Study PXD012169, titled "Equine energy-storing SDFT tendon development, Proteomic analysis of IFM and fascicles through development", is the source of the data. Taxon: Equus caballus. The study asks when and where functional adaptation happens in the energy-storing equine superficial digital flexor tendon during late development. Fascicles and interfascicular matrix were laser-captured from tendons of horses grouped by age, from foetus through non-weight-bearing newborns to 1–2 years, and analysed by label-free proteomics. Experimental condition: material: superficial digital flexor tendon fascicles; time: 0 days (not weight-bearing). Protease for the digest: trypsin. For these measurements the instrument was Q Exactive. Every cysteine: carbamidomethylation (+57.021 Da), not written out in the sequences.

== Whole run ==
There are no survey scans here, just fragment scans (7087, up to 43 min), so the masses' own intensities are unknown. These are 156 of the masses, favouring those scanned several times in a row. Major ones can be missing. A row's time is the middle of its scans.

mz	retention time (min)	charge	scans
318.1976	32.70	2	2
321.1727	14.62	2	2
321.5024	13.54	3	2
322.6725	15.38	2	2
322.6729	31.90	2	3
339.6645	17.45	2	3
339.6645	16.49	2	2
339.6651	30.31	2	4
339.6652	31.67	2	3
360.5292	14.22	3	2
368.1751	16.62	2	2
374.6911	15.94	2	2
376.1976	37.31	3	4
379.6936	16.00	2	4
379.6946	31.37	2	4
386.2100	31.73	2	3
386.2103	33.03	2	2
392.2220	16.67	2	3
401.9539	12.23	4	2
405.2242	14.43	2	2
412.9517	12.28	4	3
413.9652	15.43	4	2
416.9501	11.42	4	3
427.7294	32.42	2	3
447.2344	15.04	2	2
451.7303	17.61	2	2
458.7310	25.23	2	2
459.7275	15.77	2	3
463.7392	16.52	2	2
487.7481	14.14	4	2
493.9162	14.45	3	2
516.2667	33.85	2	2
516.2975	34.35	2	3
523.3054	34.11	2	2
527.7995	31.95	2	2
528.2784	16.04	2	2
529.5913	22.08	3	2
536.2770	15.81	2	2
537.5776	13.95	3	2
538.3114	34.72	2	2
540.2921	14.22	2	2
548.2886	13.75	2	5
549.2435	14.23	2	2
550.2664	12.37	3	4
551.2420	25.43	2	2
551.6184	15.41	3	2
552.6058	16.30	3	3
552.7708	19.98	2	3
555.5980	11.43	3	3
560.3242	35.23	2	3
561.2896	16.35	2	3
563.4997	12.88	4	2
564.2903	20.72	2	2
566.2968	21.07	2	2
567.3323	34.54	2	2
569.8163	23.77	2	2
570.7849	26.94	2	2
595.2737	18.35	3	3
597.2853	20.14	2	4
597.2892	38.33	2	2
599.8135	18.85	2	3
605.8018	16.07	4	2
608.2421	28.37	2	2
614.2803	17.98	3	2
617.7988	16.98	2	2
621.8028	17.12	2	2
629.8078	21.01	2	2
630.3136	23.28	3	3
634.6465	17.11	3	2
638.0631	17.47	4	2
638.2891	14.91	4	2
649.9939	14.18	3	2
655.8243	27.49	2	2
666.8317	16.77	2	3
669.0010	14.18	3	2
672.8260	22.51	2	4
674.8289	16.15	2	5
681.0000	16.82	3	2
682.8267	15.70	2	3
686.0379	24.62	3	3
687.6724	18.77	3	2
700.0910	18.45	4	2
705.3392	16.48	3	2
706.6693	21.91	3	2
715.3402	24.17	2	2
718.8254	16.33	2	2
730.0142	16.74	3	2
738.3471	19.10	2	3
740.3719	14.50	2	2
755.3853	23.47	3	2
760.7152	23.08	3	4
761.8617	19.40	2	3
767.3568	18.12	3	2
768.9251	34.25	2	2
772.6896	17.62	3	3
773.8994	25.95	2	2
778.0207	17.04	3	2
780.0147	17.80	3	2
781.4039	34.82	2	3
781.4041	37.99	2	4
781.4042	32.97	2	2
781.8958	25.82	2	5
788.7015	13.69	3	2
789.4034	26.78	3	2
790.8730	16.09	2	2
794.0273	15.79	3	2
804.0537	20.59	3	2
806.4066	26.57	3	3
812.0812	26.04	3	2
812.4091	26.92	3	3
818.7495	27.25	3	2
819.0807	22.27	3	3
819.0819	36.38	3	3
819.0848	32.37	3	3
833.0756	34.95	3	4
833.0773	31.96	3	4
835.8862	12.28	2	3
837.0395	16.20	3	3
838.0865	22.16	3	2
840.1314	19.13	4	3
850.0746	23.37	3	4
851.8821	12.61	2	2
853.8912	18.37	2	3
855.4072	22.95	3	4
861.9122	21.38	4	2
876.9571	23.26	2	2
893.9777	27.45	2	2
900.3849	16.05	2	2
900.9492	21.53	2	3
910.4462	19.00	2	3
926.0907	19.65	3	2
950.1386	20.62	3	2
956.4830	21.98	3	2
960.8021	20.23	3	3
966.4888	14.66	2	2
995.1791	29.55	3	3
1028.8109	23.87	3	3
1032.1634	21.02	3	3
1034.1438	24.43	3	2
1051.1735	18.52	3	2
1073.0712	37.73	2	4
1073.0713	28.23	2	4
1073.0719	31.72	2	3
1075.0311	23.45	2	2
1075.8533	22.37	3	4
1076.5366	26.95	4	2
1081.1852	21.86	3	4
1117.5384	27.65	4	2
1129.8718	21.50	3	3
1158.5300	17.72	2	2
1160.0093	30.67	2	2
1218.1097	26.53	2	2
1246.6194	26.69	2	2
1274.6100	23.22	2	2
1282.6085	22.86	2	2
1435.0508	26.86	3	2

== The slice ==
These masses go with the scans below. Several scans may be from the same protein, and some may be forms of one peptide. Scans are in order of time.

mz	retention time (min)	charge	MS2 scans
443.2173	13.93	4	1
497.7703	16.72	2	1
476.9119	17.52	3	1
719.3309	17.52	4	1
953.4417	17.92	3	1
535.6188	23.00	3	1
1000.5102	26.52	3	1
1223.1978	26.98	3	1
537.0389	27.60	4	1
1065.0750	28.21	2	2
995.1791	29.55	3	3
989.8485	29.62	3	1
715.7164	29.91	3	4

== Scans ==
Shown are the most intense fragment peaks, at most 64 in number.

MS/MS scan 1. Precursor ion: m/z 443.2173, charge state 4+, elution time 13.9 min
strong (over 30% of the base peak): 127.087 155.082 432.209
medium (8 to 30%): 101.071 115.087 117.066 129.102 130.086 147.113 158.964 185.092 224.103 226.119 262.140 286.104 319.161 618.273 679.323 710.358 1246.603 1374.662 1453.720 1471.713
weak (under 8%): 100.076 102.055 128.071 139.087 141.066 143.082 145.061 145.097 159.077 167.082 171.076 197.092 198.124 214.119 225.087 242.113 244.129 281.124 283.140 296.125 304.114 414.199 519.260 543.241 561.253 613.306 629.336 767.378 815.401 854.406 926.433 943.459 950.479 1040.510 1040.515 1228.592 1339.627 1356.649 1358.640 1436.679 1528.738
Call: unassigned

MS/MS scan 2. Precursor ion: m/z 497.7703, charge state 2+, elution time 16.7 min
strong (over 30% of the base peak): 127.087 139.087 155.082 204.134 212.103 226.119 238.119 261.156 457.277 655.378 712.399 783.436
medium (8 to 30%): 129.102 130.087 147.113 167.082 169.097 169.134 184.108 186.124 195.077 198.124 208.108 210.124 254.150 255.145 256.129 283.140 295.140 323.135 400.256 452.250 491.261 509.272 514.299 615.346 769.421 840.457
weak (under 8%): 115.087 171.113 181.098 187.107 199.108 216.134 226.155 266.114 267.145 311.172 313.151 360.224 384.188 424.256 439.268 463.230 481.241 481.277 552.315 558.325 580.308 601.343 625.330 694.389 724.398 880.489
Call: unassigned

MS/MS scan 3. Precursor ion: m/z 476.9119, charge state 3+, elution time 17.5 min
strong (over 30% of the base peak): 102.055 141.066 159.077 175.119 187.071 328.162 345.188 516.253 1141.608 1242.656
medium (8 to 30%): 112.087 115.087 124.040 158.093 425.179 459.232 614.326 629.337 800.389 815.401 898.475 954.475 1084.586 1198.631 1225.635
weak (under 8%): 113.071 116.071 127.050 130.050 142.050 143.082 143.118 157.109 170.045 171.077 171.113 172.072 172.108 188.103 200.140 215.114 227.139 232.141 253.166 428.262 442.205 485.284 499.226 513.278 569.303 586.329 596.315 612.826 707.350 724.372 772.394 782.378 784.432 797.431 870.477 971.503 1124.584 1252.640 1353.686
Call: GETGLRGEIGNP(ox)GR (prob. 0.90)
What each peak is:
102.055 imm(E)
112.087 imm(R-NH3)
143.082 P(ox)G-CO internal
143.118 GL-CO internal
157.109 y1-H2O
158.093 y1-NH3
159.077 a2
171.077 P(ox)G internal
171.113 GL internal
172.072 GN internal
175.119 y1
187.071 b2
215.114 y2-NH3
232.141 y2
328.162 y3-NH3
345.188 y3
428.262 TGLR internal
442.205 y4-NH3
459.232 y4
499.226 y5-NH3
516.253 y5
586.329 a6
596.315 b6-H2O
612.826 y12-H2O^2
614.326 b6
629.337 y6
772.394 a8
782.378 b8-H2O
800.389 b8
815.401 y8
954.475 y9-NH3
971.503 y9
1084.586 y10
1124.584 y11-NH3
1141.608 y11
1225.635 y12-NH3
1242.656 y12
1353.686 y13-H2O

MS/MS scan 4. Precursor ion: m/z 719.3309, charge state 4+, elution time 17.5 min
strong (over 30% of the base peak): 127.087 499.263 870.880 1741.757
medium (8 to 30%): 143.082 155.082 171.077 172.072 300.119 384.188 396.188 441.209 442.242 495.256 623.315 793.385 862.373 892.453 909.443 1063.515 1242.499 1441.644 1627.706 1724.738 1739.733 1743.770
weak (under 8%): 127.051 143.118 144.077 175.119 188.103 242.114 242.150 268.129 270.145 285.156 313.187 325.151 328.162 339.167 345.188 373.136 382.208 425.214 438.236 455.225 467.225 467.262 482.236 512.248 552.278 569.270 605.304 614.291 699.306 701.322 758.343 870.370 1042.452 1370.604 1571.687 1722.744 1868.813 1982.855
Call: GPP(ox)GAVGAP(ox)GVNGAP(ox)GEAGRDGNP(ox)GSDGPP(ox)GR (prob. 0.70); alternatively GP(ox)PGAVGAP(ox)GVNGAP(ox)GEAGRDGNP(ox)GSDGPP(ox)GR (prob. 0.05); alternatively something unlisted (prob. 0.25)
Localization is not certain.
What each peak is for the first candidate:
127.087 a2
143.082 P(ox)G-CO internal
144.077 NG-CO internal
155.082 b2
171.077 P(ox)G internal
172.072 NG internal
175.119 y1
242.114 P(ox)GA internal
268.129 b3
270.145 P(ox)GV internal
285.156 GAVG internal
300.119 P(ox)GE internal
325.151 b4
328.162 y3-NH3
339.167 PP(ox)GA internal
345.188 y3
373.136 P(ox)GSD internal
384.188 P(ox)GVN internal
396.188 b5
425.214 y4-NH3
438.236 PP(ox)GAV internal
441.209 P(ox)GVNG internal
442.242 y4
467.262 a6
482.236 y5-NH3
495.256 b6
499.263 y5
512.248 P(ox)GVNGA internal
552.278 b7
605.304 b8-H2O
614.291 y6
623.315 b8
701.322 y7
758.343 y8
793.385 b10
862.373 y18-NH3^2
870.880 y18^2
892.453 b11
1042.452 y11
1063.515 b13
1370.604 y14
1441.644 y15
1627.706 y17
1722.744 y18-H2O
1868.813 y20
1982.855 y21

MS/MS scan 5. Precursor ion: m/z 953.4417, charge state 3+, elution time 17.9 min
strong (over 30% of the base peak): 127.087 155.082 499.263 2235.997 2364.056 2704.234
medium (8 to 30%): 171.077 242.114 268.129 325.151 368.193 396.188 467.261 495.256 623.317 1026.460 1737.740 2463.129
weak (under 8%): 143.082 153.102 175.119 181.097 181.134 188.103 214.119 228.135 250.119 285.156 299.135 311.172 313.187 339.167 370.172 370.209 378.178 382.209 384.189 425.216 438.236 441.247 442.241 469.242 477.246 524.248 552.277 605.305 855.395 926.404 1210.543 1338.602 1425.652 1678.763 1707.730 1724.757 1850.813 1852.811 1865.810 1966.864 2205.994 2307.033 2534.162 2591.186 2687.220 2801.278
Call: GPP(ox)GAVGAP(ox)GVNGAP(ox)GEAGRDGNPGSDGPP(ox)GR (prob. 0.65); alternatively something unlisted (prob. 0.35)
What each peak is:
127.087 a2
143.082 P(ox)G-CO internal
155.082 b2
171.077 P(ox)G internal
175.119 y1
214.119 VN internal
228.135 GAV internal
242.114 P(ox)GA internal
250.119 b3-H2O
268.129 b3
285.156 GAVG internal
299.135 y6-NH3^2
325.151 b4
339.167 PP(ox)GA internal
368.193 a5
378.178 b5-H2O
384.189 P(ox)GVN internal
396.188 b5
425.216 y4-NH3
438.236 PP(ox)GAV internal
442.241 y4
467.261 a6
469.242 P(ox)GAVGA internal
477.246 b6-H2O
495.256 b6
499.263 y5
552.277 b7
605.305 b8-H2O
623.317 b8
855.395 y9
1026.460 y11
1425.652 y15
1707.730 y18-NH3
1724.757 y18
1852.811 y20
1966.864 y21
2235.997 y24
2307.033 y25
2364.056 y26
2463.129 y27
2534.162 y28
2591.186 y29
2687.220 y30-NH3
2704.234 y30
2801.278 y31

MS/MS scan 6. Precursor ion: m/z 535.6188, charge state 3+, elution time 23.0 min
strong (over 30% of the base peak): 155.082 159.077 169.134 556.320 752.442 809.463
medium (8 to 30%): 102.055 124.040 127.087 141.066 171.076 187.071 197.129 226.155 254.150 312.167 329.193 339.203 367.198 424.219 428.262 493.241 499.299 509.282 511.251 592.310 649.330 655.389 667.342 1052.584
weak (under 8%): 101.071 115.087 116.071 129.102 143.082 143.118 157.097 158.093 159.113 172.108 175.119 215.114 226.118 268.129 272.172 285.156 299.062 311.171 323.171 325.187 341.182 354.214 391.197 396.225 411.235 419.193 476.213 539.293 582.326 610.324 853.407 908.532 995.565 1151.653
Call: GEP(ox)GPVGSVGPVGAVGPR (prob. 0.70); alternatively GEPGP(ox)VGSVGPVGAVGPR (prob. 0.05); alternatively something unlisted (prob. 0.25)
Localization is not certain.
What each peak is for the first candidate:
102.055 imm(E)
127.087 GP-CO internal
129.102 VG-CO internal
143.082 P(ox)G-CO internal
155.082 GP internal
157.097 VG internal
158.093 y1-NH3
159.077 a2
169.134 PV-CO internal
171.076 P(ox)G internal
175.119 y1
187.071 b2
197.129 PV internal
254.150 GPV internal
268.129 P(ox)GP internal
272.172 y2
285.156 GAVG internal
311.171 GPVG internal
312.167 y3-NH3
325.187 PVGA internal
329.193 y3
341.182 PVGS internal
367.198 P(ox)GPV internal
411.235 y4-NH3
424.219 P(ox)GPVG internal
428.262 y4
499.299 y5
511.251 P(ox)GPVGS internal
539.293 y6-NH3
556.320 y6
655.389 y7
752.442 y8
809.463 y9
853.407 b10
908.532 y10
995.565 y11
1052.584 y12
1151.653 y13

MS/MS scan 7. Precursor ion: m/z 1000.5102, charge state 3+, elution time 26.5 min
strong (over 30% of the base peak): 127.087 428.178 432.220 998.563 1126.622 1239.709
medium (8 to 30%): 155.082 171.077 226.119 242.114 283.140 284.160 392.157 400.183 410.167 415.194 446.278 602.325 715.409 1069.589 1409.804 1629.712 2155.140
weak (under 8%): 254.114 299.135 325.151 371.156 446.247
Call: GPSGEP(ox)GTAGPP(ox)GTP(ox)GPQGLLGAP(ox)GILGLP(ox)GSR (prob. 0.30); alternatively something unlisted (prob. 0.70)
What each peak is:
127.087 a2
155.082 b2
171.077 P(ox)G internal
226.119 PQ internal
242.114 b3
283.140 GPQ internal
284.160 P(ox)GI internal
299.135 b4
325.151 GPP(ox)G internal
371.156 PSGE internal
400.183 a5
410.167 b5-H2O
415.194 y4-NH3
428.178 b5
432.220 y4
602.325 y6
715.409 y7
998.563 y10
1126.622 y12
1239.709 y13
1409.804 y15
1629.712 b19-H2O
2155.140 y23-H2O

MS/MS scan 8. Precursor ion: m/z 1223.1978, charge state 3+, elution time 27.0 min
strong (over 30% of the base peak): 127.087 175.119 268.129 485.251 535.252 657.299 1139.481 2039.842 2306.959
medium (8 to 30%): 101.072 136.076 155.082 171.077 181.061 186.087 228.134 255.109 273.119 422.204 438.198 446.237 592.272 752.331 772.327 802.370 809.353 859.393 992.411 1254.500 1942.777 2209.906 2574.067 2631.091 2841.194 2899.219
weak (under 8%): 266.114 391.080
Call: GSQGSQGPAGP(ox)PGPP(ox)GPP(ox)GPP(ox)GPSGGGYDFGYDGDFYR (prob. 0.10); alternatively GSQGSQGPAGPP(ox)GP(ox)PGPP(ox)GPP(ox)GPSGGGYDFGYDGDFYR (prob. 0.10); alternatively GSQGSQGPAGPPGP(ox)P(ox)GPP(ox)GPP(ox)GPSGGGYDFGYDGDFYR (prob. 0.10); alternatively GSQGSQGPAGP(ox)P(ox)GPPGPP(ox)GPP(ox)GPSGGGYDFGYDGDFYR (prob. 0.10); alternatively something unlisted (prob. 0.60)
Localization is not certain.
What each peak is for the first candidate:
101.072 imm(Q)
127.087 GP-CO internal
136.076 imm(Y)
155.082 GP internal
171.077 GP(ox) internal
175.119 y1
186.087 QG internal
255.109 b3-H2O
268.129 GP(ox)P internal
273.119 b3
422.204 PGPP(ox)G internal
438.198 P(ox)GPP(ox)G internal
485.251 y3
535.252 P(ox)PGPP(ox)G internal
657.299 y5
752.331 b9-H2O
772.327 y6
809.353 b10-H2O
992.411 y8
1139.481 y9
1254.500 y10
1942.777 y18
2039.842 y19
2209.906 y21
2306.959 y22
2574.067 y25
2631.091 y26
2841.194 y28

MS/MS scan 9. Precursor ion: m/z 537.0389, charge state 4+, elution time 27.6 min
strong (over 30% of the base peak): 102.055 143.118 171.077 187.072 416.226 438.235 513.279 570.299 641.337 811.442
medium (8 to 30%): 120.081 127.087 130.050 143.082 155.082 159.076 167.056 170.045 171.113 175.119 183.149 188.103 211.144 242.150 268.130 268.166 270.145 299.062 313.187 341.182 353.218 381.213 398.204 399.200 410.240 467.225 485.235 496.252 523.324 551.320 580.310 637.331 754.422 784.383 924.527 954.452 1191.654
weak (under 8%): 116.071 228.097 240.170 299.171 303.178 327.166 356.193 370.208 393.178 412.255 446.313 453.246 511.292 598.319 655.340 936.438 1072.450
Call: GLP(ox)GVAGSLGEP(ox)GPLGIAGPP(ox)GAR (prob. 0.65); alternatively something unlisted (prob. 0.35)
What each peak is:
102.055 imm(E)
127.087 GP-CO internal
143.082 P(ox)G-CO internal
143.118 a2
155.082 GP internal
159.076 GE-CO internal
171.077 P(ox)G internal
171.113 b2
175.119 y1
183.149 PL-CO internal
187.072 GE internal
211.144 PL internal
242.150 GIA internal
268.130 P(ox)GP internal
268.166 GPL internal
270.145 P(ox)GV internal
299.171 GIAG internal
303.178 y3
313.187 a4
341.182 b4
381.213 P(ox)GPL internal
398.204 P(ox)GVAG internal
399.200 y4-NH3
416.226 y4
438.235 P(ox)GPLG internal
485.235 P(ox)GVAGS internal
496.252 y5-NH3
511.292 b6
513.279 y5
551.320 P(ox)GPLGI internal
570.299 y6
637.331 b8-H2O
641.337 y7
655.340 b8
754.422 y8
811.442 y9
924.527 y10
1191.654 y13

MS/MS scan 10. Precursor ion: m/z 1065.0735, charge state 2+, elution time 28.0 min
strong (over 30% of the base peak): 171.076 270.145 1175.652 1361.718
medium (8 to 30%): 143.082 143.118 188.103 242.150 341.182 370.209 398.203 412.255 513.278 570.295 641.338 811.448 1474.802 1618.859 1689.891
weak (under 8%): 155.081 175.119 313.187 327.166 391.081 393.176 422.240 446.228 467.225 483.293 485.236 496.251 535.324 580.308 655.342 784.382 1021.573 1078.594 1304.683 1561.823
Call: GLP(ox)GVAGSLGEPGPLGIAGPP(ox)GAR (prob. 0.70); alternatively something unlisted (prob. 0.30)
What each peak is:
143.082 P(ox)G-CO internal
143.118 a2
155.081 PG internal
171.076 P(ox)G internal
175.119 y1
242.150 GIA internal
270.145 P(ox)GV internal
313.187 a4
341.182 b4
398.203 P(ox)GVAG internal
422.240 b5-H2O
485.236 P(ox)GVAGS internal
496.251 y5-NH3
513.278 y5
535.324 PGPLGI internal
570.295 y6
641.338 y7
655.342 b8
811.448 y9
1021.573 y11
1078.594 y12
1175.652 y13
1304.683 y14
1361.718 y15
1474.802 y16
1561.823 y17
1618.859 y18
1689.891 y19

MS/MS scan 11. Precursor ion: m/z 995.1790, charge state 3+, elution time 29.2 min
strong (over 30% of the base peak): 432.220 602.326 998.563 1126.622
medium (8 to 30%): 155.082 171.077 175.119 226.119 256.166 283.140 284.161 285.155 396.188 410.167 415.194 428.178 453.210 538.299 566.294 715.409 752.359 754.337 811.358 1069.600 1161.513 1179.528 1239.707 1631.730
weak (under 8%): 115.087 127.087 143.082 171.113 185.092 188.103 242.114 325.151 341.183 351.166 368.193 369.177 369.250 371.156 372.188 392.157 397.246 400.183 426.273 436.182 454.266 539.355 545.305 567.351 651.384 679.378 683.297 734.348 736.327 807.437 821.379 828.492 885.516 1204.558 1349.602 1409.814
Call: GPSGEPGTAGPP(ox)GTP(ox)GPQGLLGAP(ox)GILGLP(ox)GSR (prob. 0.70); alternatively something unlisted (prob. 0.30)
What each peak is:
127.087 a2
143.082 P(ox)G-CO internal
155.082 b2
171.077 P(ox)G internal
171.113 GL internal
175.119 y1
185.092 PS internal
226.119 PQ internal
242.114 b3
283.140 GPQ internal
284.161 P(ox)GI internal
325.151 GPP(ox)G internal
341.183 GLP(ox)G internal
369.177 PP(ox)GT internal
371.156 PSGE internal
396.188 P(ox)GPQ internal
397.246 P(ox)GIL internal
400.183 a5
410.167 b5-H2O
415.194 y4-NH3
428.178 b5
432.220 y4
453.210 P(ox)GPQG internal
454.266 P(ox)GILG internal
545.305 y5
566.294 P(ox)GPQGL internal
567.351 P(ox)GILGL internal
602.326 y6
683.297 b8
715.409 y7
736.327 b9-H2O
754.337 b9
811.358 b10
828.492 y8
885.516 y9
998.563 y10
1069.600 y11
1126.622 y12
1161.513 b14-H2O
1179.528 b14
1239.707 y13
1349.602 b16
1409.814 y15
1631.730 b19

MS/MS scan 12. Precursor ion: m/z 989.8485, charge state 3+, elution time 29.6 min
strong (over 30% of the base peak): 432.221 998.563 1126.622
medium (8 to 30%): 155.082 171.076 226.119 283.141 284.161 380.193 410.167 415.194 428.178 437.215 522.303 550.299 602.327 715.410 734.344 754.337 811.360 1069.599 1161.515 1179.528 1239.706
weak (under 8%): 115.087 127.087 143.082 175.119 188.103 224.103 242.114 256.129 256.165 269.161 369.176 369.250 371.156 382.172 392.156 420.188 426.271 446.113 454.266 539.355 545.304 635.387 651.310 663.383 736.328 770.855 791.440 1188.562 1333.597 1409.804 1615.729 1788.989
Call: GPSGEPGTAGPP(ox)GTPGPQGLLGAP(ox)GILGLP(ox)GSR (prob. 0.70); alternatively something unlisted (prob. 0.30)
What each peak is:
127.087 a2
143.082 P(ox)G-CO internal
155.082 b2
171.076 P(ox)G internal
175.119 y1
224.103 b3-H2O
226.119 PQ internal
242.114 b3
256.129 PGT internal
283.141 GPQ internal
284.161 P(ox)GI internal
369.176 PP(ox)GT internal
371.156 PSGE internal
380.193 PGPQ internal
410.167 b5-H2O
415.194 y4-NH3
428.178 b5
432.221 y4
437.215 PGPQG internal
454.266 P(ox)GILG internal
545.304 y5
550.299 PGPQGL internal
602.327 y6
715.410 y7
736.328 b9-H2O
754.337 b9
811.360 b10
998.563 y10
1069.599 y11
1126.622 y12
1161.515 b14-H2O
1179.528 b14
1239.706 y13
1333.597 b16
1409.804 y15
1615.729 b19
1788.989 y19

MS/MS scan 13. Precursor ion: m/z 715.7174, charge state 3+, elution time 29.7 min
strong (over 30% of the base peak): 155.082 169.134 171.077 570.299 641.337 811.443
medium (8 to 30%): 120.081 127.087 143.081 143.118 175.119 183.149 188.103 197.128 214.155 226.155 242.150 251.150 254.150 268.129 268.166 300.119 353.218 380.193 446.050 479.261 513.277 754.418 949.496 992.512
Call: GLP(ox)GVAGSLGEP(ox)GPLGIAGPP(ox)GAR (prob. 0.30); alternatively something unlisted (prob. 0.70)
What each peak is:
143.118 a2
175.119 y1
242.150 GIA internal
268.129 P(ox)GP internal
268.166 GPL internal
300.119 GEP(ox) internal
513.277 y5
570.299 y6
641.337 y7
754.418 y8
811.443 y9

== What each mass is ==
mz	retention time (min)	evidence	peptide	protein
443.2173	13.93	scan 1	not assigned	-
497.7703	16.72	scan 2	not assigned	-
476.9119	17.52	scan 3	GETGLRGEIGNP(ox)GR	COL1A2
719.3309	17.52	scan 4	GPP(ox)GAVGAP(ox)GVNGAP(ox)GEAGRDGNP(ox)GSDGPP(ox)GR (uncertain)	COL1A2, if the peptide is right
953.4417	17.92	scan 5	GPP(ox)GAVGAP(ox)GVNGAP(ox)GEAGRDGNPGSDGPP(ox)GR (uncertain)	COL1A2, if the peptide is right
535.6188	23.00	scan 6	GEP(ox)GPVGSVGPVGAVGPR (uncertain)	COL1A2, if the peptide is right
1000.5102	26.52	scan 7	GPSGEP(ox)GTAGPP(ox)GTP(ox)GPQGLLGAP(ox)GILGLP(ox)GSR (only a guess)	COL1A2, if the peptide is right
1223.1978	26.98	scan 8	GSQGSQGPAGP(ox)PGPP(ox)GPP(ox)GPP(ox)GPSGGGYDFGYDGDFYR (only a guess)	COL1A2, if the peptide is right
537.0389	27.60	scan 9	GLP(ox)GVAGSLGEP(ox)GPLGIAGPP(ox)GAR (uncertain)	COL1A2, if the peptide is right
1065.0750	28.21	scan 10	GLP(ox)GVAGSLGEPGPLGIAGPP(ox)GAR (uncertain)	COL1A2, if the peptide is right
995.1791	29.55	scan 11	GPSGEPGTAGPP(ox)GTP(ox)GPQGLLGAP(ox)GILGLP(ox)GSR (uncertain)	COL1A2, if the peptide is right
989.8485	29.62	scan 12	GPSGEPGTAGPP(ox)GTPGPQGLLGAP(ox)GILGLP(ox)GSR (uncertain)	COL1A2, if the peptide is right
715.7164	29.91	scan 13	GLP(ox)GVAGSLGEP(ox)GPLGIAGPP(ox)GAR (only a guess)	COL1A2, if the peptide is right